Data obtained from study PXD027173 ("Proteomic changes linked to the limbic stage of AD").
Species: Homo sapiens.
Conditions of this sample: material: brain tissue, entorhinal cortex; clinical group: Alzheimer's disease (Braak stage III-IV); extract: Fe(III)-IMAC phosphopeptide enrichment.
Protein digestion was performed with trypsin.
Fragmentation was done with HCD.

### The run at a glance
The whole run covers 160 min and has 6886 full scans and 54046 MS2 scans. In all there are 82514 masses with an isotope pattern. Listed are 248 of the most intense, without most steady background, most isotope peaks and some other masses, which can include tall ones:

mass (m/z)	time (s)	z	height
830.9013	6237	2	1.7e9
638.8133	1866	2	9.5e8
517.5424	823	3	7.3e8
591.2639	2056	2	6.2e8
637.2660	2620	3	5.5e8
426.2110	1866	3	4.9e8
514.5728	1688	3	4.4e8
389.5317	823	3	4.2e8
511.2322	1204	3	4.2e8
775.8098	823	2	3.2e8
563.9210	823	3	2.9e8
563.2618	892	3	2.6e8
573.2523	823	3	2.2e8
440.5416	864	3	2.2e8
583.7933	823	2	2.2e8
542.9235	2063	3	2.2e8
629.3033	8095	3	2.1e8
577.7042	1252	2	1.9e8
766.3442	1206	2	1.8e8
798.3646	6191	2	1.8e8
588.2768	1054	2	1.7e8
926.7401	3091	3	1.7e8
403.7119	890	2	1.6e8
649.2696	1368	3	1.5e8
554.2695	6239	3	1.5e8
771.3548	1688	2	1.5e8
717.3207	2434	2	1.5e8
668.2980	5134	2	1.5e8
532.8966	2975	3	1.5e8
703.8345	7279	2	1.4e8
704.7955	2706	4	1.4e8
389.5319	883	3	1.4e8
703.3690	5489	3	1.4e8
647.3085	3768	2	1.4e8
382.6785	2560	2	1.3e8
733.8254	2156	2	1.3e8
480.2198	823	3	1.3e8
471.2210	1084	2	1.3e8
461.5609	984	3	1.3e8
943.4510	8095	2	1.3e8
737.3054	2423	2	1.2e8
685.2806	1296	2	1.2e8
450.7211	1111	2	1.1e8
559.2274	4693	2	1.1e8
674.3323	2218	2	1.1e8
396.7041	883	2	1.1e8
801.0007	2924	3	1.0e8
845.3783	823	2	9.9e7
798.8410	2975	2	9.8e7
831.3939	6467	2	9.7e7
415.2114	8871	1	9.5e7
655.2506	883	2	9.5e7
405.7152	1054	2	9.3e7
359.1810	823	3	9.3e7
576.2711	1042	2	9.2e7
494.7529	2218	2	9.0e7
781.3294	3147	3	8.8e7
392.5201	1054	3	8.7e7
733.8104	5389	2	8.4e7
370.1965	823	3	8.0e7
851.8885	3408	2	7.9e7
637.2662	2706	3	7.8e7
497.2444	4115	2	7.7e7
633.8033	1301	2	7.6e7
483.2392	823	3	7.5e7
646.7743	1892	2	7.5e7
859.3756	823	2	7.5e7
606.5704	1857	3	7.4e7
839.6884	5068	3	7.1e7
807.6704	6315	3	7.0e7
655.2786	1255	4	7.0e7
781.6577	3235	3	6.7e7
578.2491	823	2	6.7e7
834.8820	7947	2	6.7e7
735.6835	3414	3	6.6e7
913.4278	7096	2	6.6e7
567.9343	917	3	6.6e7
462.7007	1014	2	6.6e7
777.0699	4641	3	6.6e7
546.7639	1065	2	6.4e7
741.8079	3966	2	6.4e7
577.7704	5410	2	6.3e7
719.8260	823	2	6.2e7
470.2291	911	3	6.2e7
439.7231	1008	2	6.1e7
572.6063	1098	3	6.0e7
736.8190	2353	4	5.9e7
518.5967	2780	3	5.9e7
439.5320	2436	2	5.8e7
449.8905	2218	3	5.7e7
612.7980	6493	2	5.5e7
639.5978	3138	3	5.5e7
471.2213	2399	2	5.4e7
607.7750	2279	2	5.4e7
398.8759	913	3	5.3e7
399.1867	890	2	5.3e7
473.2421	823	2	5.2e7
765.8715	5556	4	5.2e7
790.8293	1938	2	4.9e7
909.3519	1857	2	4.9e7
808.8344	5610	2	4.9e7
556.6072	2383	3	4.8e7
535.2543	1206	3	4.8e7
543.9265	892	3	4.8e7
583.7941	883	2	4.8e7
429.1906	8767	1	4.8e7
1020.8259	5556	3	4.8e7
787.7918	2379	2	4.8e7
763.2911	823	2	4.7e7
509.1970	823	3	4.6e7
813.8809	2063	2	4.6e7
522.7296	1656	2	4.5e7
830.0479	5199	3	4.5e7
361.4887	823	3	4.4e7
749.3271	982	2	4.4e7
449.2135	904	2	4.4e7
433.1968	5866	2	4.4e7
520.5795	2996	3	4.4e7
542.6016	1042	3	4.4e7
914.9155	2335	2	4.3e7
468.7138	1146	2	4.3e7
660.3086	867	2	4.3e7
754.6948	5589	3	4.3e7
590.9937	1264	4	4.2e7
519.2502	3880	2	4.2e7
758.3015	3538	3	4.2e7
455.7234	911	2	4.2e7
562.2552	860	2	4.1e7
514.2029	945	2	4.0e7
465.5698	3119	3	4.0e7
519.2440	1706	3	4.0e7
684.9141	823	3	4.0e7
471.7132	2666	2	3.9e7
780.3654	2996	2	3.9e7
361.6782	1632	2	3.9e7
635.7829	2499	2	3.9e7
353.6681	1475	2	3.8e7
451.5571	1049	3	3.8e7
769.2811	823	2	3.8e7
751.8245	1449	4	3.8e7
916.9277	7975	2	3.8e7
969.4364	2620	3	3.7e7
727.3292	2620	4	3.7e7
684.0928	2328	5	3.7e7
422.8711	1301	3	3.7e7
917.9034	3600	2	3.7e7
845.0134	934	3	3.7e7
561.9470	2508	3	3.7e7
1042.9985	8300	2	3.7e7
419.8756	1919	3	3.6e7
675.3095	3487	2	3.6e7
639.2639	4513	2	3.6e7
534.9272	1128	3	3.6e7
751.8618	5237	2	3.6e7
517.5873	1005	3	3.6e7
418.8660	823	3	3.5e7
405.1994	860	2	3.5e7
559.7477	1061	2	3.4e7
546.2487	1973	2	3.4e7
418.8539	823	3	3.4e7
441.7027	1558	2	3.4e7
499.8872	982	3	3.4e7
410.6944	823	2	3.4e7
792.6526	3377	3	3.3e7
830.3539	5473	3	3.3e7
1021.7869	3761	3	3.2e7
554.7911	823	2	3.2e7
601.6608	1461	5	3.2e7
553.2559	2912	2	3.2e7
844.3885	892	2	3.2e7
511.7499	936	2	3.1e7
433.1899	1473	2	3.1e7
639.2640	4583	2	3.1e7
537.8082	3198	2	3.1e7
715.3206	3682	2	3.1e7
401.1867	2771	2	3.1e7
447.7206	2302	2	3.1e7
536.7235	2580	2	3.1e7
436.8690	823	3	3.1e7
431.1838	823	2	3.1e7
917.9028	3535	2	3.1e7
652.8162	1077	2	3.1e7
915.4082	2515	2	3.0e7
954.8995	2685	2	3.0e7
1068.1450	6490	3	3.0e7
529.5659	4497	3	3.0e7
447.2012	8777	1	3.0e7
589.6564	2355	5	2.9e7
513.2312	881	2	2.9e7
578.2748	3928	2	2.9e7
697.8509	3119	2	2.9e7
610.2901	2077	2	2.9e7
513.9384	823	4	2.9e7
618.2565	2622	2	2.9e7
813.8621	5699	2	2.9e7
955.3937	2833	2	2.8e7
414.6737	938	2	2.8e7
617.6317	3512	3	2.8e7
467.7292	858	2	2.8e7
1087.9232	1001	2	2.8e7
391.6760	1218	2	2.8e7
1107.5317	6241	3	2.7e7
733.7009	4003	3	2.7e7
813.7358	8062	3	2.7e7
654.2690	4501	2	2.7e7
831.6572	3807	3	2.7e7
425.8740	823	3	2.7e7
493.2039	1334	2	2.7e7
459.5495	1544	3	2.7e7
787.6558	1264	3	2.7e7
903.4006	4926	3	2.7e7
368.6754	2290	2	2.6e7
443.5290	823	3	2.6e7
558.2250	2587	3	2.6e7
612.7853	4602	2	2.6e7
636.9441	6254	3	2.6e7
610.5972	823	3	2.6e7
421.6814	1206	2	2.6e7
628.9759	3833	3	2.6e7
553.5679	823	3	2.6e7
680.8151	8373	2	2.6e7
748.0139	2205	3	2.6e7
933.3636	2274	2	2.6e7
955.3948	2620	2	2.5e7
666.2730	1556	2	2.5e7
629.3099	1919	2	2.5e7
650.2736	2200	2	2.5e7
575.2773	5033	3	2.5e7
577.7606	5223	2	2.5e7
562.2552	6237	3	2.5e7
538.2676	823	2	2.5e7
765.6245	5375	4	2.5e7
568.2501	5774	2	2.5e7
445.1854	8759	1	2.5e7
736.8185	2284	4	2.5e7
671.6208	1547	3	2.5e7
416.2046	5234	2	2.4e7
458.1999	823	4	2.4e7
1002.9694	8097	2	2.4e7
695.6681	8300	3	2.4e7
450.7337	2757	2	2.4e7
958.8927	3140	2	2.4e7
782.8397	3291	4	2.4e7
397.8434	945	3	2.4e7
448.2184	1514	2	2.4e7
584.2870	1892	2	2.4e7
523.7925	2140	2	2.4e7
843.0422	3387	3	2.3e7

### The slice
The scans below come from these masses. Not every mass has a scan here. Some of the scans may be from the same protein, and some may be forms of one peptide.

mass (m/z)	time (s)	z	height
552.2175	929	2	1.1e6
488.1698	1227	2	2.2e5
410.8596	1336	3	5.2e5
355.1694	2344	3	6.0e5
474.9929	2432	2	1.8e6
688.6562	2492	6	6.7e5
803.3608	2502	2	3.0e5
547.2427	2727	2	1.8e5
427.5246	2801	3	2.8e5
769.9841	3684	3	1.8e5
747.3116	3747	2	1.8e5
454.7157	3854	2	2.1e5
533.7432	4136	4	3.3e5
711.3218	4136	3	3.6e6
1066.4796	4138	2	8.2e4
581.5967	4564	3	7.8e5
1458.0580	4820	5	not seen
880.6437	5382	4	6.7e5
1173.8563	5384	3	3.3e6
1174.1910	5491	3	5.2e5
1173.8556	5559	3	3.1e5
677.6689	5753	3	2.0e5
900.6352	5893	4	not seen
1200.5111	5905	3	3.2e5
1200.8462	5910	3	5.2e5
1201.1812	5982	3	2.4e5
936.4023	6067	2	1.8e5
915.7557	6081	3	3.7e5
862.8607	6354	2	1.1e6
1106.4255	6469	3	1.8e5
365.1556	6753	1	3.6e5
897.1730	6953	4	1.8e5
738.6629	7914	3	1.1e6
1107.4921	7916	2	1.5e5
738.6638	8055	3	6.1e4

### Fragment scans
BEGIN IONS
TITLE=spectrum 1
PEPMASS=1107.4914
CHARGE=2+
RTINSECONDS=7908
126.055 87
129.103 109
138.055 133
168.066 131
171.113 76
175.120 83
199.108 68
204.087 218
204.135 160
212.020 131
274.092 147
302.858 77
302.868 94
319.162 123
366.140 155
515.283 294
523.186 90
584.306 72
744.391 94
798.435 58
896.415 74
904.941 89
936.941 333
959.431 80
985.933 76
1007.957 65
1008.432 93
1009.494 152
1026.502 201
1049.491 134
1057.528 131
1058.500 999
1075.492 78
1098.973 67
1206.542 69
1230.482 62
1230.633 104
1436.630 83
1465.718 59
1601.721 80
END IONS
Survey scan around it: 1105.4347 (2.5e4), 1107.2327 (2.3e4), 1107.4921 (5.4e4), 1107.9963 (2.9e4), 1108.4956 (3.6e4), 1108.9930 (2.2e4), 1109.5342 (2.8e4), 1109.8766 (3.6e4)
Top hit: DKPM[+15.9949]YDEIFYTLS[+79.9663]PVDGK [0.85]; alternatively something else [0.15]
Protein: EH domain-containing protein 3 (EHD3, Q9NZN3)
Fragment ions:
y1-H2O: 129.103
y2: 204.135
y3: 319.162
y5: 515.283
internal-PM[+15.9949]YD: 523.186
y6-H3PO4: 584.306
y8-H3PO4: 798.435
y8: 896.415
y16-H3PO4++: 936.941
y16++: 985.933
b8: 1008.432
p-H3PO4++: 1058.500
p-CH4SO++: 1075.492
p-NH3++: 1098.973
y10: 1206.542
y13-H3PO4: 1465.718
b13-H3PO4: 1601.721

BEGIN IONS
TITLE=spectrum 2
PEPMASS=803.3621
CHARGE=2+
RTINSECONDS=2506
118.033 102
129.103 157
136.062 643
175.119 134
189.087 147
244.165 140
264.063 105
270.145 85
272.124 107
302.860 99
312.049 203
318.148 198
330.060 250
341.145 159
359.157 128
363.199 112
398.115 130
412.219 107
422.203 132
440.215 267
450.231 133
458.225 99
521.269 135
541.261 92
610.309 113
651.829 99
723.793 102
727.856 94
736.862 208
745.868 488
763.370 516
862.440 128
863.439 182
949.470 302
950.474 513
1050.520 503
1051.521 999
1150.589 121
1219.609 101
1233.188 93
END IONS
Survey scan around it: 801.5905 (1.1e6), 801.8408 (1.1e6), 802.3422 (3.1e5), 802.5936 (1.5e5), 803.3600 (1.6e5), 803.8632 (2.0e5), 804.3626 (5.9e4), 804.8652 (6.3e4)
Top hit: TSTS[+79.9663]VTSVNQASTSR [0.50]; alternatively TST[+79.9663]SVTSVNQASTSR [0.45]
Same sequence; the site is what is uncertain.
Protein: Gamma-aminobutyric acid type B receptor subunit 2 (GABBR2, O75899)
Fragment ions for the leading candidate:
y1: 175.119
b2: 189.087
b3-H2O: 272.124
b4-H3PO4: 359.157
y3: 363.199
y4: 450.231
b5-H3PO4: 458.225
y5: 521.269
y7: 763.370
y8: 862.440
y9: 949.470
y10: 1050.520

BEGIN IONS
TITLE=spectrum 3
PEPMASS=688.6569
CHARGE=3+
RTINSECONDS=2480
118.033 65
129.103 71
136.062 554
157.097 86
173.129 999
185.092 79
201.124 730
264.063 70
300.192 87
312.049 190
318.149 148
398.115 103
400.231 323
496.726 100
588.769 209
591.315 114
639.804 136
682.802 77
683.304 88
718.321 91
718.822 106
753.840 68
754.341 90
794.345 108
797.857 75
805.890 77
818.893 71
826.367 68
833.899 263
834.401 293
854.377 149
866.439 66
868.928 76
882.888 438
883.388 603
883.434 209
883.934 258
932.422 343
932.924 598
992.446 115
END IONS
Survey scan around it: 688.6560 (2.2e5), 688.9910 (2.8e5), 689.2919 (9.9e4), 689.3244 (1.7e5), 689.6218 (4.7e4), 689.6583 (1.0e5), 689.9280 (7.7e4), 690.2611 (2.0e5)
Top hit: TVVGGGSAAGEGEARPST[+79.9663]PQR [0.55]; alternatively TVVGGGSAAGEGEARPS[+79.9663]TPQR [0.35]
Same sequence; the site is what is uncertain.
Protein: XK-related protein 4 (XKR4, Q5GH76)
Fragment ions for the leading candidate:
internal-VG-CO: 129.103
internal-VG: 157.097
a2: 173.129
internal-PS: 185.092
b2: 201.124
b3: 300.192
y3: 400.231
y12++: 682.802
y12++ M+1: 683.304
y13++: 718.321
y13++ M+1: 718.822
y14++: 753.840
y14++ M+1: 754.341
y18-H3PO4++: 833.899
y18-H3PO4++ M+1: 834.401
y17++: 854.377
y18++: 882.888
y18++ M+1: 883.388
y19-H3PO4++: 883.434
y19-H3PO4++ M+1: 883.934
y19++: 932.422
y19++ M+1: 932.924

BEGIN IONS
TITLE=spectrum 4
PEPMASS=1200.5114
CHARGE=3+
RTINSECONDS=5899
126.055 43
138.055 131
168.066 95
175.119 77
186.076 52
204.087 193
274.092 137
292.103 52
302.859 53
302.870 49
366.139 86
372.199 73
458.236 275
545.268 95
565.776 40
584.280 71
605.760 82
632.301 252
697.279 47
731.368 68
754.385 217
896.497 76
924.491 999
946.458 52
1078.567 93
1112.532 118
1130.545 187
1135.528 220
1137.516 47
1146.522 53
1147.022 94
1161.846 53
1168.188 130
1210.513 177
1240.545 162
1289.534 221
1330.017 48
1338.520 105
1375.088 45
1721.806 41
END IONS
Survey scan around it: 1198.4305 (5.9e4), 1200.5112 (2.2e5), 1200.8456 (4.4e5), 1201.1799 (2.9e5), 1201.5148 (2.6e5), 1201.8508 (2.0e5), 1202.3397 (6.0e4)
Top hit: SAGRPDAVGLPGPGGSEDTAS[+79.9663]DVSEPS[+79.9663]GSAVSSPGER [0.30]; alternatively SAGRPDAVGLPGPGGSEDTASDVS[+79.9663]EPS[+79.9663]GSAVSSPGER [0.20]; alternatively SAGRPDAVGLPGPGGS[+79.9663]EDTASDVSEPS[+79.9663]GSAVSSPGER [0.10]; alternatively SAGRPDAVGLPGPGGSEDTAS[+79.9663]DVS[+79.9663]EPSGSAVSSPGER [0.10]; alternatively something else [0.30]
Same sequence; the site is what is uncertain.
Protein: Isoform LCRMP-1 of Dihydropyrimidinase-related protein 1 (CRMP1, Q14194-2), if the peptide is right
Fragment ions for the leading candidate:
y1: 175.119
b4: 372.199
y4: 458.236
y5: 545.268
b6: 584.280
y12++: 605.760
y6: 632.301
y7: 731.368
b8: 754.385
a10: 896.497
b10: 924.491
y10: 946.458
b12: 1078.567
y12-H3PO4: 1112.532
b25-H3PO4++: 1146.522
b25-H3PO4++ M+1: 1147.022
y12: 1210.513
y27-H3PO4++: 1289.534
y27-NH3++: 1330.017
y27++: 1338.520
b19: 1721.806

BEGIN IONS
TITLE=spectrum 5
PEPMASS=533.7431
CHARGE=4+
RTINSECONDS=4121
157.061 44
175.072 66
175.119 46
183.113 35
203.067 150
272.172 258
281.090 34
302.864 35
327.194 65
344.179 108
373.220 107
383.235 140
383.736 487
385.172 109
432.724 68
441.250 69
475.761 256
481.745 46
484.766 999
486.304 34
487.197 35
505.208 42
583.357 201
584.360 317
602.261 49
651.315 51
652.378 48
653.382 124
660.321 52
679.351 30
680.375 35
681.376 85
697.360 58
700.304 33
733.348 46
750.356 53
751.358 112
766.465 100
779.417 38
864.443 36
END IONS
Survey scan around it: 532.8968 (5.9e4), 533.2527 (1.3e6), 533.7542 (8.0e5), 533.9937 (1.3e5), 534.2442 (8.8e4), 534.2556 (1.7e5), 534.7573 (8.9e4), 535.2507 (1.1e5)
Top hit: TC[+57.0215]KDPIEDINS[+79.9663]PEHIQR [0.90]
Protein: Gamma-aminobutyric acid type B receptor subunit 2 (GABBR2, O75899)
Fragment ions:
y1: 175.119
y8-H3PO4++: 481.745
b4-H2O: 487.197
b4: 505.208
b5: 602.261
y11-H3PO4++: 660.321
y11-H2O++: 700.304
y6: 779.417

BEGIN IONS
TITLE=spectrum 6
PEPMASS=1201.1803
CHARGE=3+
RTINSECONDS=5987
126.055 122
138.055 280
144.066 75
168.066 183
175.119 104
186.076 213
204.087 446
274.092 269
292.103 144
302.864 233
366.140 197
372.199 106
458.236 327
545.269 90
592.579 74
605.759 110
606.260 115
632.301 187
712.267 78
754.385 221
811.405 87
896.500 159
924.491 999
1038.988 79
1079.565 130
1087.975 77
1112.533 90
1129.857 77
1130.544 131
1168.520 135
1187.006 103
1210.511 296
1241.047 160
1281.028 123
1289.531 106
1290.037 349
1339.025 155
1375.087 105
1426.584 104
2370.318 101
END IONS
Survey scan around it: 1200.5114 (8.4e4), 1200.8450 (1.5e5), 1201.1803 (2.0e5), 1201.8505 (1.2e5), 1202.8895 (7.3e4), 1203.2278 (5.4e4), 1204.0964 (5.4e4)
Top hit: SAGRPDAVGLPGPGGSEDTAS[+79.9663]DVSEPSGS[+79.9663]AVSSPGER isolated at M+2 [0.20]; alternatively SAGRPDAVGLPGPGGS[+79.9663]EDTASDVSEPSGS[+79.9663]AVSSPGER isolated at M+2 [0.20]; alternatively SAGRPDAVGLPGPGGSEDTAS[+79.9663]DVSEPS[+79.9663]GSAVSSPGER isolated at M+2 [0.10]; alternatively SAGRPDAVGLPGPGGS[+79.9663]EDTASDVSEPS[+79.9663]GSAVSSPGER isolated at M+2 [0.10]; alternatively something else [0.40]
Same sequence; the site is what is uncertain.
Protein: Isoform LCRMP-1 of Dihydropyrimidinase-related protein 1 (CRMP1, Q14194-2), if the peptide is right
Fragment ions for the leading candidate:
y1: 175.119
b4: 372.199
y4: 458.236
y5: 545.269
y12++: 605.759
y12++ M+1: 606.260
y6: 632.301
b8: 754.385
b9: 811.405
a10: 896.500
b10: 924.491
y12-H3PO4: 1112.533
b25-NH3++: 1187.006
y12: 1210.511
y27-H3PO4++: 1289.531
y27-H3PO4++ M+1: 1290.037
y14: 1426.584

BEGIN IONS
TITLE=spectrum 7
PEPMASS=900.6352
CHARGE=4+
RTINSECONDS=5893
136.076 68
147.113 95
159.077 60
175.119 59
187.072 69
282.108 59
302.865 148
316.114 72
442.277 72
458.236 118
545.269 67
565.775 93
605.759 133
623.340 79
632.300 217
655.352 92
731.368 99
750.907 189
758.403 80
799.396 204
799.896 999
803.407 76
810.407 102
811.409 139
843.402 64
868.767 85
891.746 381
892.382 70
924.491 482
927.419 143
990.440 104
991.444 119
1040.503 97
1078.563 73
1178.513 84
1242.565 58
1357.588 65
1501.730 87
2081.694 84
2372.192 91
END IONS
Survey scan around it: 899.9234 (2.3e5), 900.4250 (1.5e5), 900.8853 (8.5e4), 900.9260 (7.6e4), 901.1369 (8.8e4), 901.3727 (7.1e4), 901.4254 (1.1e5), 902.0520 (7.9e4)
Top hit: SAGRPDAVGLPGPGGSEDTASDVS[+79.9663]EPSGS[+79.9663]AVSSPGER [0.20]; alternatively SAGRPDAVGLPGPGGS[+79.9663]EDTASDVSEPSGS[+79.9663]AVSSPGER [0.15]; alternatively SAGRPDAVGLPGPGGSEDTAS[+79.9663]DVSEPSGS[+79.9663]AVSSPGER [0.10]; alternatively SAGRPDAVGLPGPGGSEDTASDVS[+79.9663]EPS[+79.9663]GSAVSSPGER [0.05]; alternatively something else [0.50]
Same sequence; the site is what is uncertain.
Protein: Isoform LCRMP-1 of Dihydropyrimidinase-related protein 1 (CRMP1, Q14194-2), if the peptide is right
Fragment ions for the leading candidate:
b2: 159.077
y1: 175.119
y4: 458.236
y5: 545.269
y12++: 605.759
y6: 632.300
y7: 731.368
b9: 811.409
b10: 924.491
b12: 1078.563

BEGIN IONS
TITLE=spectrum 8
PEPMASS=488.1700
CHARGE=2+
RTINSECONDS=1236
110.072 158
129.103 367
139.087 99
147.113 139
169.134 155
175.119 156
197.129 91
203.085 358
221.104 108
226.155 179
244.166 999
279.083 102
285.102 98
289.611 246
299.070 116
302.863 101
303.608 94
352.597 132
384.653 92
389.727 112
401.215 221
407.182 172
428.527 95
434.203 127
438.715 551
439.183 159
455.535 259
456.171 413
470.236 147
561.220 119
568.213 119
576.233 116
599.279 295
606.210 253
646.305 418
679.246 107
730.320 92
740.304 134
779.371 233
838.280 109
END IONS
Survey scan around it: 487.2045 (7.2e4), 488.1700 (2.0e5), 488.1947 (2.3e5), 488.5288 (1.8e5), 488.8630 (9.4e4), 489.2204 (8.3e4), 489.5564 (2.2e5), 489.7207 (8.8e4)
Top hit: M[+15.9949]MES[+79.9663]PER [0.95]
Protein: Disks large-associated protein 2 (DLGAP2, Q9P1A6)
Fragment ions:
y1: 175.119
b2: 279.083
y3: 401.215
p-H3PO4++: 439.183
p-CH4SO++: 456.171
y4-H3PO4: 470.236
y4: 568.213
y5-H3PO4: 599.279
y5-H2O: 679.246
y6-H3PO4: 730.320

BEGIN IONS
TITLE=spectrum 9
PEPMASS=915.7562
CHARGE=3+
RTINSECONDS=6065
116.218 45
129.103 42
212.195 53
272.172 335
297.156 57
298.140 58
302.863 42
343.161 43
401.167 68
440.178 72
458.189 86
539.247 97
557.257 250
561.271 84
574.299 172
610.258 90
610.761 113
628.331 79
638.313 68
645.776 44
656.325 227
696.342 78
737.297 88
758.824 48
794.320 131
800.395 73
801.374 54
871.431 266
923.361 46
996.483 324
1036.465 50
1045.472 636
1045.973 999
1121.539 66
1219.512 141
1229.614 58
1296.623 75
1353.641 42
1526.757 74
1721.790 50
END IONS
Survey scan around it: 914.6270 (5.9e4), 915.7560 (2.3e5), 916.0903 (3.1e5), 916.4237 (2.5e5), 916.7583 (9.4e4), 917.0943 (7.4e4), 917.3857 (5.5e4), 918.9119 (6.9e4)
Top hit: GVADDVVPPGPGPAPEAPAQEGPGSGS[+79.9663]PR [0.75]; alternatively GVADDVVPPGPGPAPEAPAQEGPGS[+79.9663]GSPR [0.15]
Same sequence; the site is what is uncertain.
Protein: Isoform 2 of 1-phosphatidylinositol 4,5-bisphosphate phosphodiesterase eta-2 (PLCH2, O75038-2) (or a close relative)
Fragment ions for the leading candidate:
a2: 129.103
y2: 272.172
internal-PAQ: 297.156
internal-APE: 298.140
b4: 343.161
internal-VADD: 401.167
b5-H2O: 440.178
b5: 458.189
b6-H2O: 539.247
b6: 557.257
y12-H3PO4++: 561.271
y12++: 610.258
y12++ M+1: 610.761
a7: 628.331
b7-H2O: 638.313
y13++: 645.776
b7: 656.325
y8-H3PO4: 696.342
y7: 737.297
y15++: 758.824
y8: 794.320
y9: 923.361
y22-H3PO4++: 996.483
y22-H2O++: 1036.465
y22++: 1045.472
y22++ M+1: 1045.973
y12-H3PO4: 1121.539
y12: 1219.512
b14: 1229.614
b17: 1526.757

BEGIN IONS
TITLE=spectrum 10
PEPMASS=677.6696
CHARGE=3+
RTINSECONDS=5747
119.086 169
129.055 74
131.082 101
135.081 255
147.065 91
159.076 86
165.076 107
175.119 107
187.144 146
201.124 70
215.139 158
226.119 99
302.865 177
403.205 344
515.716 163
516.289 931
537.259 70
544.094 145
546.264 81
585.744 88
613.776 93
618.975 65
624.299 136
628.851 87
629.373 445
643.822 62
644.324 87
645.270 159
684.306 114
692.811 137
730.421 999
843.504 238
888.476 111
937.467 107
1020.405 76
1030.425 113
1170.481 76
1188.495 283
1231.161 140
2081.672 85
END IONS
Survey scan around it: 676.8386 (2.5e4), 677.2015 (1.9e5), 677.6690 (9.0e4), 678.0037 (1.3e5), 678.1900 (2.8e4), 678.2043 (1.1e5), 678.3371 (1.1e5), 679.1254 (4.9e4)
Top hit: GTPQT[+79.9663]PKDDPAITLLNNR [0.85]; alternatively something else [0.15]
Protein: Metal transporter CNNM1 (CNNM1, Q9NRU3)
Fragment ions:
a2: 131.082
b2: 159.076
y1: 175.119
internal-IT-CO: 187.144
internal-IT: 215.139
internal-PQ: 226.119
y3: 403.205
y4: 516.289
b11-H2O++: 585.744
internal-PKDDPA: 624.299
y5: 629.373
b13-H2O++: 692.811
y6: 730.421
y7: 843.504
b9: 1020.405
b11-H2O: 1170.481
b11: 1188.495

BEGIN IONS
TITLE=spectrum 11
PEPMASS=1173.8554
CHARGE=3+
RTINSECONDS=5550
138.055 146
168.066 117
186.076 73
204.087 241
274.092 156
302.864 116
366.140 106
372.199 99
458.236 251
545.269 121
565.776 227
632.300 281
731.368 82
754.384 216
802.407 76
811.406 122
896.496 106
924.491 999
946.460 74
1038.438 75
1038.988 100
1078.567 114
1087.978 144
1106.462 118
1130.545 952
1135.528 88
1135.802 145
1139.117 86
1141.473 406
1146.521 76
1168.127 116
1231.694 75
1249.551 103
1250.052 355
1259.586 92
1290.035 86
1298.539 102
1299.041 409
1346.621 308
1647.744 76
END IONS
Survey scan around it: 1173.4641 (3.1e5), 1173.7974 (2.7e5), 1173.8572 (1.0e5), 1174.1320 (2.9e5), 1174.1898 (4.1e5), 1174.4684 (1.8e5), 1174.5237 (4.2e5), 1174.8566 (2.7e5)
Top hit: SAGRPDAVGLPGPGGS[+79.9663]EDTASDVSEPSGSAVSSPGER [0.55]; alternatively SAGRPDAVGLPGPGGSEDT[+79.9663]ASDVSEPSGSAVSSPGER [0.20]; alternatively SAGRPDAVGLPGPGGSEDTAS[+79.9663]DVSEPSGSAVSSPGER [0.10]
Same sequence; the site is what is uncertain.
Protein: Isoform LCRMP-1 of Dihydropyrimidinase-related protein 1 (CRMP1, Q14194-2)
Fragment ions for the leading candidate:
b4: 372.199
y4: 458.236
y5: 545.269
y12++: 565.776
y6: 632.300
y7: 731.368
b8: 754.384
y8: 802.407
b9: 811.406
a10: 896.496
b10: 924.491
y10: 946.460
b12: 1078.567
y12: 1130.545
b25-H3PO4++: 1146.521
y27-H3PO4++: 1249.551
y13: 1259.586
y27-NH3++: 1290.035
y27++: 1298.539
y14: 1346.621
y17: 1647.744

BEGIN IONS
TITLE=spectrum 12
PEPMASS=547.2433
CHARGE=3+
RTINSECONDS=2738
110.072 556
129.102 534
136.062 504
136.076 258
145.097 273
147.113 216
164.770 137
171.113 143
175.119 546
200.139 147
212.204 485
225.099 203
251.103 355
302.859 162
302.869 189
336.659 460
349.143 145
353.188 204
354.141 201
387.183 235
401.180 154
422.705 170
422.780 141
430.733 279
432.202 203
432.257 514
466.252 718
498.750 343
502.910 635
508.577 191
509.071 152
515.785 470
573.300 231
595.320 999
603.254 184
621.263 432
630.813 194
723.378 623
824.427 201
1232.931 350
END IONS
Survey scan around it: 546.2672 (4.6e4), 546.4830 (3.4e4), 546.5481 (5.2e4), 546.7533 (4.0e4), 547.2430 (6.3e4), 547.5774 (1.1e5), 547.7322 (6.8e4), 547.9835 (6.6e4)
Top hit: HSEPST[+79.9663]PTQYSAVR [0.55]; alternatively HSEPS[+79.9663]TPTQYSAVR [0.45]
Same sequence; the site is what is uncertain.
Protein: Disks large-associated protein 2 (DLGAP2, Q9P1A6)
Fragment ions for the leading candidate:
imm. H: 110.072
imm. Y: 136.076
y1: 175.119
b2: 225.099
y6-H2O++: 353.188
b3: 354.141
y4: 432.257
y5: 595.320
b6-H3PO4: 621.263
y6: 723.378
y7: 824.427

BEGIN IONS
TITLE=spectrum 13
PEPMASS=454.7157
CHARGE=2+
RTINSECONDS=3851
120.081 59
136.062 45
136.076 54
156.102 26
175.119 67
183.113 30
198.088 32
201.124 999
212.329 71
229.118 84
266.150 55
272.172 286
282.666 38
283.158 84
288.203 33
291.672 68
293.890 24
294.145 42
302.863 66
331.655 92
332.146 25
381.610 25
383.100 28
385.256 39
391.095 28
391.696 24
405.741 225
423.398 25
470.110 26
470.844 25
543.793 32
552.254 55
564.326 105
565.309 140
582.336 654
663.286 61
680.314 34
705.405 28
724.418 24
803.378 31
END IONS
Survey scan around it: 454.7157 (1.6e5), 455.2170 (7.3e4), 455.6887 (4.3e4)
Top hit: DIQS[+79.9663]LPR [0.99]
Protein: EH domain-containing protein 3 (EHD3, Q9NZN3) (or a close relative)
Fragment ions:
y1: 175.119
a2: 201.124
b2: 229.118
y2: 272.172
y5-H3PO4++: 291.672
y5-H2O++: 331.655
y5-NH3++: 332.146
y3: 385.256
y4: 552.254
y5-H3PO4: 582.336
y5-NH3: 663.286
y5: 680.314

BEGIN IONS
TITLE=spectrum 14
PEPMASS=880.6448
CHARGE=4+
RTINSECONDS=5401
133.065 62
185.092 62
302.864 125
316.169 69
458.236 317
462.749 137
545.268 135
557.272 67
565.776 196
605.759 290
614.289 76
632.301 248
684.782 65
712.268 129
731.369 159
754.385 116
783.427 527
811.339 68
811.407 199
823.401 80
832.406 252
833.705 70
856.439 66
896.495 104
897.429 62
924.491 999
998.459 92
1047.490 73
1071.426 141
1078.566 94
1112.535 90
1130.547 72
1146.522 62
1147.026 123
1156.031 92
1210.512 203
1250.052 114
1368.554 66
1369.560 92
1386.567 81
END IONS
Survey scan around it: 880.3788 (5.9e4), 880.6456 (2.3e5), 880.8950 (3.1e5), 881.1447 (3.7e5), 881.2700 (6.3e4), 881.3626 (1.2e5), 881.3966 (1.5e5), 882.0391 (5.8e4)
Top hit: SAGRPDAVGLPGPGGSEDTASDVSEPSGS[+79.9663]AVSSPGER [0.35]; alternatively SAGRPDAVGLPGPGGSEDTASDVSEPS[+79.9663]GSAVSSPGER [0.25]; alternatively SAGRPDAVGLPGPGGSEDTASDVS[+79.9663]EPSGSAVSSPGER [0.10]; alternatively SAGRPDAVGLPGPGGSEDTASDVSEPSGSAVS[+79.9663]SPGER [0.05]; alternatively something else [0.25]
Same sequence; the site is what is uncertain.
Protein: Isoform LCRMP-1 of Dihydropyrimidinase-related protein 1 (CRMP1, Q14194-2), if the peptide is right
Fragment ions for the leading candidate:
internal-PS: 185.092
y4: 458.236
b10++: 462.749
y5: 545.268
y12++: 605.759
y6-H2O: 614.289
y6: 632.301
y7: 731.369
b8: 754.385
b9: 811.407
a10: 896.495
b10: 924.491
b23++: 1047.490
b12: 1078.566
y12-H3PO4: 1112.535
b25-H2O++: 1146.522
b25-H2O++ M+1: 1147.026
y12: 1210.512

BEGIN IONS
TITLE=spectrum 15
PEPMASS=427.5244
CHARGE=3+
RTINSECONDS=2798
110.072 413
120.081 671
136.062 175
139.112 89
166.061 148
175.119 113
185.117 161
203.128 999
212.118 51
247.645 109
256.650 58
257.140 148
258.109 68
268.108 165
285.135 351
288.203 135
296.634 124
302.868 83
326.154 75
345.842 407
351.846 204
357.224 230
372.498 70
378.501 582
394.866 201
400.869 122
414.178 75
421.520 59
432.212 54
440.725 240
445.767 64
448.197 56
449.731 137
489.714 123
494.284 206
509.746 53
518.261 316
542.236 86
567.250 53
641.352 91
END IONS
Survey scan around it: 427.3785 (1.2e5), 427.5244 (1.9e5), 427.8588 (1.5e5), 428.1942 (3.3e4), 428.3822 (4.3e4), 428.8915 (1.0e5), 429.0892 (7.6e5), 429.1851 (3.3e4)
Top hit: FHEQFHS[+79.9663]LR [0.99]
Protein: Huntingtin-interacting protein 1-related protein (HIP1R, O75146)
Fragment ions:
imm. H: 110.072
imm. F: 120.081
y1: 175.119
y4-H3PO4++: 247.645
a2: 257.140
internal-EQ: 258.109
b2: 285.135
y2: 288.203
y4++: 296.634
y3-H3PO4: 357.224
y8+++: 378.501
p-H3PO4+++: 394.866
b3: 414.178
p-H2O+++: 421.520
b7-H3PO4++: 448.197
y7-H3PO4++: 449.731
y7-H2O++: 489.714
y4-H3PO4: 494.284
y8-H3PO4++: 518.261
b4: 542.236
y8++: 567.250
y5-H3PO4: 641.352

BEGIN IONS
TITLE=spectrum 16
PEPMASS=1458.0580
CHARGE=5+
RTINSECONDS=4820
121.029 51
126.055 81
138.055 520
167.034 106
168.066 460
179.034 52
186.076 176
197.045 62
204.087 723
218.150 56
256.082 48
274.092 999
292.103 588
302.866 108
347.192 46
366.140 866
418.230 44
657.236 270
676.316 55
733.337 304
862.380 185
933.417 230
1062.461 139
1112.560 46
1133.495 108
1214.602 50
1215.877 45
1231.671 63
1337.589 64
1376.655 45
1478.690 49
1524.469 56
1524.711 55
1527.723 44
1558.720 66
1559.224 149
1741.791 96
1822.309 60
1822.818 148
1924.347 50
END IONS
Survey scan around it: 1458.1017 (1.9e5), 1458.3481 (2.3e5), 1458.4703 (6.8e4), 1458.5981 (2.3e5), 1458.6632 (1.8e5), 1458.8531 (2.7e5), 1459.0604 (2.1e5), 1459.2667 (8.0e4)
Top hit: not identified

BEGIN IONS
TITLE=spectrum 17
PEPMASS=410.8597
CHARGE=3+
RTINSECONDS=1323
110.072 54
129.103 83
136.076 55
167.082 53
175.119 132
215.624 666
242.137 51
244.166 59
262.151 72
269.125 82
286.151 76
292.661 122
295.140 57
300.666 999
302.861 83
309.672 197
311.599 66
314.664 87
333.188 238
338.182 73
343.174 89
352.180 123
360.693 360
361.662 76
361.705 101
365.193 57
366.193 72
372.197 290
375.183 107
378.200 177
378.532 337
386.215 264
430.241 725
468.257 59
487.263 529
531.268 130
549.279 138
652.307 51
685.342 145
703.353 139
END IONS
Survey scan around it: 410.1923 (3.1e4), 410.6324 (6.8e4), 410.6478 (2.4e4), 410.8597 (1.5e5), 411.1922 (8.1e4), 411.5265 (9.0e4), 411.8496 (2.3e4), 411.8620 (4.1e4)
Top hit: ERPPS[+79.9663]PGPASR [0.99]
Protein: Isoform 2 of 1-phosphatidylinositol 4,5-bisphosphate phosphodiesterase eta-2 (PLCH2, O75038-2) (or a close relative)
Fragment ions:
y1: 175.119
y4++: 215.624
y2: 262.151
b2-NH3: 269.125
b2: 286.151
y6++: 292.661
y3: 333.188
b7-H3PO4++: 352.180
b3-H2O: 365.193
p-H3PO4+++: 378.200
y4: 430.241
y5: 487.263
b5-H3PO4: 549.279
b7-H3PO4: 703.353

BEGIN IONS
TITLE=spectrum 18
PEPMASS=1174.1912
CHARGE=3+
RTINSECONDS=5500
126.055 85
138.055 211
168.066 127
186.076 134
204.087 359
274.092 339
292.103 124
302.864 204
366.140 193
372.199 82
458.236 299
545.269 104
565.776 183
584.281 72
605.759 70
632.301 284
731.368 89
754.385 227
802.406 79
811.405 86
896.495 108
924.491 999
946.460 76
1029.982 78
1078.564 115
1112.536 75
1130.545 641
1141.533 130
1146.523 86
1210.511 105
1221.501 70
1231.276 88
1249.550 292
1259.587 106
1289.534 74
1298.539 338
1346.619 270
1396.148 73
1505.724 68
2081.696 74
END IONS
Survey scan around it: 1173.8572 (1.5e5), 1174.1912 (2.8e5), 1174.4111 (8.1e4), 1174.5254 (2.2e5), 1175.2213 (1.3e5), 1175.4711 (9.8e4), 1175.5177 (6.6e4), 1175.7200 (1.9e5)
Top hit: SAGRPDAVGLPGPGGSEDTAS[+79.9663]DVSEPSGSAVSSPGER isolated at M+1 [0.50]; alternatively SAGRPDAVGLPGPGGSEDT[+79.9663]ASDVSEPSGSAVSSPGER isolated at M+1 [0.25]; alternatively SAGRPDAVGLPGPGGS[+79.9663]EDTASDVSEPSGSAVSSPGER isolated at M+1 [0.15]
Same sequence; the site is what is uncertain.
Protein: Isoform LCRMP-1 of Dihydropyrimidinase-related protein 1 (CRMP1, Q14194-2)
Fragment ions for the leading candidate:
b4: 372.199
y4: 458.236
y5: 545.269
y12++: 565.776
b6: 584.281
y6: 632.301
y7: 731.368
b8: 754.385
y8: 802.406
b9: 811.405
a10: 896.495
b10: 924.491
y10: 946.460
b12: 1078.564
y12-H2O: 1112.536
y12: 1130.545
b25-H3PO4++: 1146.523
y25++: 1221.501
y27-H3PO4++: 1249.550
y13: 1259.587
y27-H2O++: 1289.534
y27++: 1298.539
y14: 1346.619
b17: 1505.724

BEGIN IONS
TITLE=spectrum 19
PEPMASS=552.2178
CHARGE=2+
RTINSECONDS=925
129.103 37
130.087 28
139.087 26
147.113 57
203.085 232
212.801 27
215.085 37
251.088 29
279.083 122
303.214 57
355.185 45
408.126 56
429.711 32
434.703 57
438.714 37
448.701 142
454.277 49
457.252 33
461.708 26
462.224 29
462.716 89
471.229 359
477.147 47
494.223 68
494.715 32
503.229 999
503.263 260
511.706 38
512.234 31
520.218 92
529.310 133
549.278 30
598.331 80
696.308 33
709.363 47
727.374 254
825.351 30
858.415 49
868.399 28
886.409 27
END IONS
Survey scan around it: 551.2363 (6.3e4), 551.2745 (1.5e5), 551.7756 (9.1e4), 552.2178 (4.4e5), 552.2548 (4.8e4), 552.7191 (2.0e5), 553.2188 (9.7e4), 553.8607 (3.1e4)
Against scan 8, the neutral mass is about 128.10 Da heavier. Shared peaks include that scan's b2. Moved by the same mass: scan 8's y1 to 303.214 (y2 here), y3 to 529.310 (y4 here), y4 to 696.308 (y5 here).
Top hit: M[+15.9949]MES[+79.9663]PERK [0.99]
Protein: Disks large-associated protein 2 (DLGAP2, Q9P1A6)
Fragment ions:
y1-H2O: 129.103
y1-NH3: 130.087
y1: 147.113
b2-CH4SO: 215.085
a2: 251.088
b2: 279.083
y2: 303.214
b3: 408.126
y7-H3PO4++: 429.711
b4-H3PO4: 477.147
p-H3PO4++: 503.229
p-CH4SO++: 520.218
y4: 529.310
y5-H3PO4: 598.331
y5: 696.308
y6-H3PO4: 727.374
y6: 825.351
y7-H3PO4: 858.415

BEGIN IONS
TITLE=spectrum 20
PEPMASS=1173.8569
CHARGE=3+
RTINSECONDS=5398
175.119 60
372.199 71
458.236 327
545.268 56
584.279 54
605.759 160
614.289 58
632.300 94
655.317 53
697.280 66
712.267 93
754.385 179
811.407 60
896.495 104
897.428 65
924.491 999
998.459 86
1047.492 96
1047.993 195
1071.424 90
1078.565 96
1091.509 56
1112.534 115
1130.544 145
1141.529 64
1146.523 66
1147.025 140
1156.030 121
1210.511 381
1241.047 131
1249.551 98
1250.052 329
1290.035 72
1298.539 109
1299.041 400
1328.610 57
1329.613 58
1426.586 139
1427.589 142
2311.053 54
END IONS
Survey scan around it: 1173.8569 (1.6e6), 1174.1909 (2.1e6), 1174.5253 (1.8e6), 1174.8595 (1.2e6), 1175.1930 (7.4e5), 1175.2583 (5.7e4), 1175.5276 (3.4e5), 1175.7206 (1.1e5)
Top hit: SAGRPDAVGLPGPGGSEDTASDVSEPSGSAVS[+79.9663]SPGER [0.55]; alternatively SAGRPDAVGLPGPGGSEDTASDVSEPSGS[+79.9663]AVSSPGER [0.15]; alternatively SAGRPDAVGLPGPGGSEDTASDVSEPSGSAVSS[+79.9663]PGER [0.10]; alternatively SAGRPDAVGLPGPGGSEDTASDVSEPS[+79.9663]GSAVSSPGER [0.05]
Same sequence; the site is what is uncertain.
Protein: Isoform LCRMP-1 of Dihydropyrimidinase-related protein 1 (CRMP1, Q14194-2)
Fragment ions for the leading candidate:
y1: 175.119
b4: 372.199
y4: 458.236
y5: 545.268
b6: 584.279
y12++: 605.759
y6-H3PO4: 614.289
b7: 655.317
y6: 712.267
b8: 754.385
b9: 811.407
a10: 896.495
b10: 924.491
b23++: 1047.492
b23++ M+1: 1047.993
b12: 1078.565
y12-H3PO4: 1112.534
b25-H2O++: 1146.523
b25-NH3++: 1147.025
y12: 1210.511
y27-H3PO4++: 1249.551
y27-NH3++: 1290.035
y27++: 1298.539
y14-H3PO4: 1328.610
y14-H3PO4 M+1: 1329.613
y14: 1426.586
y14 M+1: 1427.589

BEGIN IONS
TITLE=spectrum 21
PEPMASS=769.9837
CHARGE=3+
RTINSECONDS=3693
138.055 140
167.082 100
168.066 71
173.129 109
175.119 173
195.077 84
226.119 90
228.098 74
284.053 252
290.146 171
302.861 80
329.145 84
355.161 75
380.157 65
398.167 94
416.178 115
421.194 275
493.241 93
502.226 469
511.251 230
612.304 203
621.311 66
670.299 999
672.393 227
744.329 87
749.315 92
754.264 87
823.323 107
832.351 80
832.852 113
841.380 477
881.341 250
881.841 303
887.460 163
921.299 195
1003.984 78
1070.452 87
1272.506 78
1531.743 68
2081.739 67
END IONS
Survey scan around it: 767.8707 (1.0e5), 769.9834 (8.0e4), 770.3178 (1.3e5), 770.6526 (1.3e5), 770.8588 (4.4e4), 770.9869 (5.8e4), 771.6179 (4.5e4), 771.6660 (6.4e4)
Top hit: GSTTSIPS[+79.9663]PQSDGGDPNQPDDR [0.90]
Protein: Nucleotidyltransferase MB21D2 (MB21D2, Q8IYB1)
Fragment ions:
y1: 175.119
b3-H2O: 228.098
y2: 290.146
b4-H2O: 329.145
b5-H2O: 416.178
y7++: 421.194
y4: 502.226
y6: 744.329
y14++: 749.315
y16-H3PO4++: 832.351
y16-H3PO4++ M+1: 832.852
y7: 841.380
y16++: 881.341
y16++ M+1: 881.841
y10: 1070.452
y12: 1272.506

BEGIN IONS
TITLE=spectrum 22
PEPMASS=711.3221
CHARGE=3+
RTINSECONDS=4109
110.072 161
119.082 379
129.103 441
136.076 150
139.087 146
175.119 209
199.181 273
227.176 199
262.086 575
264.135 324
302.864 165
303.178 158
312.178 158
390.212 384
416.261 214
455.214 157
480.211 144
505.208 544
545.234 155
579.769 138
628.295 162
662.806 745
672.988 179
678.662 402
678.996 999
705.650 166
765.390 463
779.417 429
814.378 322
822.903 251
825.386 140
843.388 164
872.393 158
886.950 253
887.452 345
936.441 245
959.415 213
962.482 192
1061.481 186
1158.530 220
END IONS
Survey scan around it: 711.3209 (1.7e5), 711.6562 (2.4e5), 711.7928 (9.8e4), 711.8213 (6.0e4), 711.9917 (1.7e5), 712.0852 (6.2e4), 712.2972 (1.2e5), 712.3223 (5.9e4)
Same neutral mass as scan 5, in a different charge state and at about the same time. Shared peaks include that scan's b4, y1 and y6.
Top hit: TC[+57.0215]KDPIEDINS[+79.9663]PEHIQR [0.99]
Protein: Gamma-aminobutyric acid type B receptor subunit 2 (GABBR2, O75899)
Fragment ions:
imm. H: 110.072
y1: 175.119
b2: 262.086
y2: 303.178
y6++: 390.212
y3: 416.261
internal-DPIE: 455.214
b8++: 480.211
b4: 505.208
p-H3PO4+++: 678.662
p-NH3+++: 705.650
y13-H3PO4++: 765.390
y6: 779.417
y13++: 814.378
y14-H3PO4++: 822.903
y15-H3PO4++: 886.950
y15-H3PO4++ M+1: 887.452
b8: 959.415
y8-H3PO4: 962.482

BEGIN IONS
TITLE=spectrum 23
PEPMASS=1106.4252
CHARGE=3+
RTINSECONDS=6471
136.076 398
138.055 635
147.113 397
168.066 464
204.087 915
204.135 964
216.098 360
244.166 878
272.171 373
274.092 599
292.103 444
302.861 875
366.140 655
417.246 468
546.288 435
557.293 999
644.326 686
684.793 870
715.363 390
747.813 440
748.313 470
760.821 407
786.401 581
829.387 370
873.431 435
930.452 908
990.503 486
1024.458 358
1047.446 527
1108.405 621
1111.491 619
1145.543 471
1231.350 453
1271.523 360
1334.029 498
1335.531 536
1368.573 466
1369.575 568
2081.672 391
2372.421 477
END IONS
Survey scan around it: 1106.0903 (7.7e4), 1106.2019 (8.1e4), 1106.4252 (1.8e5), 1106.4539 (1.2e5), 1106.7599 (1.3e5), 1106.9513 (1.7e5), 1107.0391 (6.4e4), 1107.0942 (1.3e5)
Top hit: AASDSEC[+57.0215]C[+57.0215]NINLDTETS[+79.9663]PC[+57.0215]SSDFEENVGK isolated at M+1 [0.60]; alternatively AASDSEC[+57.0215]C[+57.0215]NINLDT[+79.9663]ETSPC[+57.0215]SSDFEENVGK isolated at M+1 [0.15]; alternatively AASDSEC[+57.0215]C[+57.0215]NINLDTET[+79.9663]SPC[+57.0215]SSDFEENVGK isolated at M+1 [0.15]; alternatively something else [0.10]
Same sequence; the site is what is uncertain.
Protein: Metal transporter CNNM1 (CNNM1, Q9NRU3)
Fragment ions for the leading candidate:
y1: 147.113
y2: 204.135
y4: 417.246
y5: 546.288
y12++: 684.793
y9: 1024.458
b10: 1108.405
y10: 1111.491
y11: 1271.523
b12: 1335.531
y12: 1368.573
y12 M+1: 1369.575

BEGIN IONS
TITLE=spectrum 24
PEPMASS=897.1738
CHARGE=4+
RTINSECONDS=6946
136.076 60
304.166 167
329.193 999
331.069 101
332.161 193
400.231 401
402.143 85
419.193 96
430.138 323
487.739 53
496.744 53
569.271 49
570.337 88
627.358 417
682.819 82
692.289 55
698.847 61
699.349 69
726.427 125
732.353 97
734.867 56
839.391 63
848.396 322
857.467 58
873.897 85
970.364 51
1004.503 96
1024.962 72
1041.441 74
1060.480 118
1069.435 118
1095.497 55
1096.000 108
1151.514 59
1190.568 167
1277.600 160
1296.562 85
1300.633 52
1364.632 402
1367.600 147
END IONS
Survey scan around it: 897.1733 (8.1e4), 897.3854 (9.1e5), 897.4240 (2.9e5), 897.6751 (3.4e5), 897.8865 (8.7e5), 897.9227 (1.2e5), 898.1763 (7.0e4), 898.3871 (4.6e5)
Top hit: no reliable match

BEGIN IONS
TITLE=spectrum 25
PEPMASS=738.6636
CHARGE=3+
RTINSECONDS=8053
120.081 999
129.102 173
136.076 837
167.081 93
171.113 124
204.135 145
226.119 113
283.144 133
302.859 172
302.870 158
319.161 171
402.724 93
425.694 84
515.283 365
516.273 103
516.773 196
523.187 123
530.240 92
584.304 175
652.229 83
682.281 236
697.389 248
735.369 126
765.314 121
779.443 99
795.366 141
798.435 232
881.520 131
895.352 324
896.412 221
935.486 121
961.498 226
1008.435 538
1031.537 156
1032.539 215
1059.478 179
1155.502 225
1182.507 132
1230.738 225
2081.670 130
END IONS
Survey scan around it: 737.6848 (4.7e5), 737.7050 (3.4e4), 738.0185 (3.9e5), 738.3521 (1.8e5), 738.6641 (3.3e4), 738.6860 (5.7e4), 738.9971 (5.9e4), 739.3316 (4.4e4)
The same neutral mass as scan 1, in a different charge state, but 2 min later. The peaks in common include scan 1's b8, y2, y3, y5 and y8.
Top hit: DKPM[+15.9949]YDEIFYTLS[+79.9663]PVDGK [0.99]
Protein: EH domain-containing protein 3 (EHD3, Q9NZN3)
Fragment ions:
imm. F: 120.081
y1-H2O: 129.102
imm. Y: 136.076
y2: 204.135
b2-H2O: 226.119
y3: 319.161
y5: 515.283
internal-PM[+15.9949]YD: 523.187
y9++: 530.240
y6-H3PO4: 584.304
internal-PM[+15.9949]YDE: 652.229
y6: 682.281
y7-H3PO4: 697.389
internal-PM[+15.9949]YDEI: 765.314
y7: 795.366
y8-H3PO4: 798.435
b7: 895.352
y8: 896.412
y9-H3PO4: 961.498
b8: 1008.435
y9: 1059.478
b9: 1155.502

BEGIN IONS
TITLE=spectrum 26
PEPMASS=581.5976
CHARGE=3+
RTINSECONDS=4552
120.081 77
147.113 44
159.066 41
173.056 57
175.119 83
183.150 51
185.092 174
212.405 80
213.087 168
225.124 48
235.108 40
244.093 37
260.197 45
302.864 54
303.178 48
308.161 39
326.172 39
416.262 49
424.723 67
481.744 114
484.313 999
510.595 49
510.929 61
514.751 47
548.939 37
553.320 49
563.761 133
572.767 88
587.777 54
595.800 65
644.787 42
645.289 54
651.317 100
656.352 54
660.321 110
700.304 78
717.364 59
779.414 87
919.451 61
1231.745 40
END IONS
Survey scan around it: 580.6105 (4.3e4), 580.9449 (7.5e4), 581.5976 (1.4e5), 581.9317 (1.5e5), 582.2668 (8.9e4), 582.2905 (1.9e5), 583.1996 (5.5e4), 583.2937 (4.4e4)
Relative to scan 5, the neutral mass is about 389.17 Da lighter. The peaks in common include that scan's y1 and y6. Shifted by that mass: that scan's b5 to 213.087 (b2 here).
Top hit: DPIEDINS[+79.9663]PEHIQR [0.99]
Protein: Gamma-aminobutyric acid type B receptor subunit 2 (GABBR2, O75899)
Fragment ions:
y1: 175.119
a2: 185.092
b2: 213.087
y2: 303.178
b3-H2O: 308.161
b3: 326.172
y3: 416.262
y7-H3PO4++: 424.723
y8-H3PO4++: 481.744
p-H3PO4+++: 548.939
y4: 553.320
y10-H3PO4++: 595.800
y10++: 644.787
y10++ M+1: 645.289
y11-H3PO4++: 660.321
y11-H2O++: 700.304
y6: 779.414

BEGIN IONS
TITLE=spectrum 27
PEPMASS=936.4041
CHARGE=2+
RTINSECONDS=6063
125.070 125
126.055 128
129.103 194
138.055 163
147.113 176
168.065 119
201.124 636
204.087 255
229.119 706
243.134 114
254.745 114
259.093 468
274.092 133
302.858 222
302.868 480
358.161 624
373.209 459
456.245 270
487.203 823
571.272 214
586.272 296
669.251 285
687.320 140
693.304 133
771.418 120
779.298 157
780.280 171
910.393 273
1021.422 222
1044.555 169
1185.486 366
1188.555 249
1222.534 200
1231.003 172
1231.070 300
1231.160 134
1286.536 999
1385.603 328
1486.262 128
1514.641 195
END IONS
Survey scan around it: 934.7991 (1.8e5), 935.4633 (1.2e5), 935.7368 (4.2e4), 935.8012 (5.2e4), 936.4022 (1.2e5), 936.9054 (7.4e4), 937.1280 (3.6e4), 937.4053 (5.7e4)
Top hit: DLEEVTM[+15.9949]QLQDT[+79.9663]PEK [0.99]
Protein: Gamma-aminobutyric acid type B receptor subunit 2 (GABBR2, O75899)
Fragment ions:
y1-H2O: 129.103
y1: 147.113
a2: 201.124
b2: 229.119
internal-LE: 243.134
internal-EE: 259.093
b3: 358.161
y3: 373.209
y4-H3PO4: 456.245
b4: 487.203
y5-H3PO4: 571.272
b5: 586.272
y5: 669.251
b6: 687.320
y11++: 693.304
y6-H2O: 779.298
y6-NH3: 780.280
y7: 910.393
y8-NH3: 1021.422
y9: 1185.486
y10-H3PO4: 1188.555
y10-CH4SO: 1222.534
y10: 1286.536
y11: 1385.603
y12: 1514.641

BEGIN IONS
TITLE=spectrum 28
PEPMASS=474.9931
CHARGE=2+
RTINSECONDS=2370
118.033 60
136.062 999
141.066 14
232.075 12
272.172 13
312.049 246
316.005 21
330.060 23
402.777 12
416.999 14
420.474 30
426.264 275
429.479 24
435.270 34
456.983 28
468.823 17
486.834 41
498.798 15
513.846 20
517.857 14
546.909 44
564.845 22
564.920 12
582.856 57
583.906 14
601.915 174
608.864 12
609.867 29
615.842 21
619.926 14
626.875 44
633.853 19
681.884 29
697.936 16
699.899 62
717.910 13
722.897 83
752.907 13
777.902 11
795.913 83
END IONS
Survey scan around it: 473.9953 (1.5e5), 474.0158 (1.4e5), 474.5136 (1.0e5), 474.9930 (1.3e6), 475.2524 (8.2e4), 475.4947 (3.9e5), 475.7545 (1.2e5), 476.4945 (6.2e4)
Top hit: no reliable match

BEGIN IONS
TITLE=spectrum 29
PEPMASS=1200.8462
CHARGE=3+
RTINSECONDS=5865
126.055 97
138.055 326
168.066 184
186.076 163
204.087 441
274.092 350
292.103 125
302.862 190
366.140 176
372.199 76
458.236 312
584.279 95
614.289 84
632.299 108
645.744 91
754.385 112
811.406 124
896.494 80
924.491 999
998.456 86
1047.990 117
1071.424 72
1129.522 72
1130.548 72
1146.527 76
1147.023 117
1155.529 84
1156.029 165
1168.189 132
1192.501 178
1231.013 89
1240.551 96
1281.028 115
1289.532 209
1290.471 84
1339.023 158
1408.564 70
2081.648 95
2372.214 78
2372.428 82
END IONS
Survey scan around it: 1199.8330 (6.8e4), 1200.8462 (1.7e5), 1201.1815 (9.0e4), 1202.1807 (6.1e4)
Top hit: SAGRPDAVGLPGPGGSEDTASDVSEPSGS[+79.9663]AVSS[+79.9663]PGER isolated at M+1 [0.40]; alternatively SAGRPDAVGLPGPGGSEDTASDVSEPS[+79.9663]GSAVSS[+79.9663]PGER isolated at M+1 [0.20]; alternatively SAGRPDAVGLPGPGGSEDTASDVSEPS[+79.9663]GS[+79.9663]AVSSPGER isolated at M+1 [0.15]; alternatively SAGRPDAVGLPGPGGSEDTASDVSEPSGS[+79.9663]AVS[+79.9663]SPGER isolated at M+1 [0.10]; alternatively something else [0.15]
Same sequence; the site is what is uncertain.
Protein: Isoform LCRMP-1 of Dihydropyrimidinase-related protein 1 (CRMP1, Q14194-2)
Fragment ions for the leading candidate:
b4: 372.199
y4: 458.236
b6: 584.279
y6-H3PO4: 614.289
y12++: 645.744
b8: 754.385
b9: 811.406
a10: 896.494
b10: 924.491
b25-H2O++: 1146.527
b25-NH3++: 1147.023
b25++: 1155.529
b25++ M+1: 1156.029
y12-H3PO4: 1192.501
y27-H3PO4++: 1289.532
y12: 1290.471
y14-H3PO4: 1408.564

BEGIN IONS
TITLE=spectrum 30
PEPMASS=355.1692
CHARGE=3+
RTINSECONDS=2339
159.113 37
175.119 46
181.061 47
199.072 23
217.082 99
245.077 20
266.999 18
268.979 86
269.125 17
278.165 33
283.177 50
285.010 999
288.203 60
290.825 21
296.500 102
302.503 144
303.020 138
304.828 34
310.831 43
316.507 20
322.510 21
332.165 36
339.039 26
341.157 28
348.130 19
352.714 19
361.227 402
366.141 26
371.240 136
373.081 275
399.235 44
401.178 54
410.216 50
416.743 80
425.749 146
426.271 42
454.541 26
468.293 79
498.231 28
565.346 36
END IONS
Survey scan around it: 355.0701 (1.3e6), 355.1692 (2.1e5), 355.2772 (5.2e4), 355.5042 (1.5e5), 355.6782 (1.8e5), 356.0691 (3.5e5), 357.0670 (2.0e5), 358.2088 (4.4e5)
Top hit: DERPPT[+79.9663]LR [0.99]
Protein: Isoform LCRMP-1 of Dihydropyrimidinase-related protein 1 (CRMP1, Q14194-2)
Fragment ions:
y1: 175.119
a2: 217.082
b2: 245.077
y5-H3PO4++: 283.177
y2: 288.203
p-H3PO4+++: 322.510
y5++: 332.165
y6-H3PO4++: 361.227
y3-H3PO4: 371.240
b3: 401.178
y6++: 410.216
y7-H3PO4++: 425.749
y4-H3PO4: 468.293
b4: 498.231
y5-H3PO4: 565.346

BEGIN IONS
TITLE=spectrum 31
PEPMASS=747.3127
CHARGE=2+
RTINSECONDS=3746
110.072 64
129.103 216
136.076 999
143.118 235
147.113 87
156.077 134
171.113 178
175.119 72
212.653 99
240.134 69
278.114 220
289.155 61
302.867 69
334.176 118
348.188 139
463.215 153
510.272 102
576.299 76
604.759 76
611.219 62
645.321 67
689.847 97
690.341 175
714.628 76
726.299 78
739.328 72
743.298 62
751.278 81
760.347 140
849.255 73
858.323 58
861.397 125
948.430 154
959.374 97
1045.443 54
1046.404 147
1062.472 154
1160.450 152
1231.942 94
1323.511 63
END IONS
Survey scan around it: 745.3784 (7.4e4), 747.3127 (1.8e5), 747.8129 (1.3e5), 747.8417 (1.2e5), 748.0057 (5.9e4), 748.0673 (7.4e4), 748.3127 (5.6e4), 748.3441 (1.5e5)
Top hit: GLYNSTDS[+79.9663]LDSNK [0.99]
Protein: Disks large-associated protein 2 (DLGAP2, Q9P1A6)
Fragment ions:
y1-H2O: 129.103
imm. Y: 136.076
a2: 143.118
y1: 147.113
b2: 171.113
internal-YN: 278.114
b3: 334.176
y3: 348.188
y4: 463.215
y5: 576.299
y6-H3PO4: 645.321
y6: 743.298
y7-H3PO4: 760.347
y7: 858.323
y8-H3PO4: 861.397
y9-H3PO4: 948.430
y8: 959.374
y9: 1046.404
y10-H3PO4: 1062.472
y10: 1160.450
y11: 1323.511

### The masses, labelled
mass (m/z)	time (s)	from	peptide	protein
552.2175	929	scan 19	M[+15.9949]MES[+79.9663]PERK	DLGAP2
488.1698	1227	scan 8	M[+15.9949]MES[+79.9663]PER	DLGAP2
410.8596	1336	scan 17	ERPPS[+79.9663]PGPASR	PLCH2 (or a close relative)
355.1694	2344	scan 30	DERPPT[+79.9663]LR	CRMP1
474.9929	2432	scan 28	not assigned	-
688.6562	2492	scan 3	TVVGGGSAAGEGEARPST[+79.9663]PQR (site uncertain)	XKR4
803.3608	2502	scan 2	TSTS[+79.9663]VTSVNQASTSR (site uncertain)	GABBR2
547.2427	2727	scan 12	HSEPST[+79.9663]PTQYSAVR (site uncertain)	DLGAP2
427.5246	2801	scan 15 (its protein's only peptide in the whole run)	FHEQFHS[+79.9663]LR	HIP1R (rests on one peptide)
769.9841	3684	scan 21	GSTTSIPS[+79.9663]PQSDGGDPNQPDDR	MB21D2
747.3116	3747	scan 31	GLYNSTDS[+79.9663]LDSNK	DLGAP2
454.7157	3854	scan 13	DIQS[+79.9663]LPR	EHD3 (or a close relative)
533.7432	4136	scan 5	TC[+57.0215]KDPIEDINS[+79.9663]PEHIQR	GABBR2
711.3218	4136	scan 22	TC[+57.0215]KDPIEDINS[+79.9663]PEHIQR	GABBR2
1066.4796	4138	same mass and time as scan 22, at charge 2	TC[+57.0215]KDPIEDINS[+79.9663]PEHIQR	GABBR2
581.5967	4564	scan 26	DPIEDINS[+79.9663]PEHIQR	GABBR2
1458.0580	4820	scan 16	not assigned	-
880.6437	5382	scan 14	SAGRPDAVGLPGPGGSEDTASDVSEPSGS[+79.9663]AVSSPGER (only a guess)	CRMP1, if the peptide is right
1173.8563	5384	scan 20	SAGRPDAVGLPGPGGSEDTASDVSEPSGSAVS[+79.9663]SPGER (site uncertain)	CRMP1
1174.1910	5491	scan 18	SAGRPDAVGLPGPGGSEDTAS[+79.9663]DVSEPSGSAVSSPGER isolated at M+1 (site uncertain)	CRMP1
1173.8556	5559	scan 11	SAGRPDAVGLPGPGGS[+79.9663]EDTASDVSEPSGSAVSSPGER (site uncertain)	CRMP1
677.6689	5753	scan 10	GTPQT[+79.9663]PKDDPAITLLNNR	CNNM1
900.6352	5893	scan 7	SAGRPDAVGLPGPGGSEDTASDVS[+79.9663]EPSGS[+79.9663]AVSSPGER (only a guess)	CRMP1, if the peptide is right
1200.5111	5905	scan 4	SAGRPDAVGLPGPGGSEDTAS[+79.9663]DVSEPS[+79.9663]GSAVSSPGER (only a guess)	CRMP1, if the peptide is right
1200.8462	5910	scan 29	SAGRPDAVGLPGPGGSEDTASDVSEPSGS[+79.9663]AVSS[+79.9663]PGER isolated at M+1 (site uncertain)	CRMP1
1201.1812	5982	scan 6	SAGRPDAVGLPGPGGSEDTAS[+79.9663]DVSEPSGS[+79.9663]AVSSPGER isolated at M+2 (only a guess)	CRMP1, if the peptide is right
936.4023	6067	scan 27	DLEEVTM[+15.9949]QLQDT[+79.9663]PEK	GABBR2
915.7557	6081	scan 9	GVADDVVPPGPGPAPEAPAQEGPGSGS[+79.9663]PR (site uncertain)	PLCH2 (or a close relative)
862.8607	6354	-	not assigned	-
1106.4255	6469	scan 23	AASDSEC[+57.0215]C[+57.0215]NINLDTETS[+79.9663]PC[+57.0215]SSDFEENVGK isolated at M+1 (site uncertain)	CNNM1
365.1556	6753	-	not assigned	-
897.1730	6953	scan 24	not assigned	-
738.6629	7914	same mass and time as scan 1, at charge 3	DKPM[+15.9949]YDEIFYTLS[+79.9663]PVDGK	EHD3
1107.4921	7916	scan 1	DKPM[+15.9949]YDEIFYTLS[+79.9663]PVDGK	EHD3
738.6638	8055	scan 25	DKPM[+15.9949]YDEIFYTLS[+79.9663]PVDGK	EHD3

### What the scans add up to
- Scans 1, 13 and 25: 2 peptides of EH domain-containing protein 3 (EHD3, Q9NZN3). These scans cover residues 281-287 and 444-461 of its 535 residues. 1 of the peptides could also come from a close relative.
- Scans 2, 5, 22, 26 and 27: 4 peptides of Gamma-aminobutyric acid type B receptor subunit 2 (GABBR2, O75899). These scans cover residues 773-787, 808-822 and 874-890 of its 941 residues.
- Scans 8, 12, 19 and 31: 4 peptides of Disks large-associated protein 2 (DLGAP2, Q9P1A6). These scans cover residues 658-670, 805-818 and 975-982 of its 1054 residues.
- Scans 9 and 17: 2 peptides of Isoform 2 of 1-phosphatidylinositol 4,5-bisphosphate phosphodiesterase eta-2 (PLCH2, O75038-2). These scans cover residues 931-959 and 1011-1021 of its 1129 residues. Each could also come from a close relative.
- Scans 10 and 23: 2 peptides of Metal transporter CNNM1 (CNNM1, Q9NRU3). These scans cover residues 820-837 and 891-919 of its 951 residues.
- Scans 11, 18, 20, 29 and 30: 2 peptides of Isoform LCRMP-1 of Dihydropyrimidinase-related protein 1 (CRMP1, Q14194-2). These scans cover residues 66-110 of its 686 residues. Scans 4, 6, 7 and 14 may belong here too.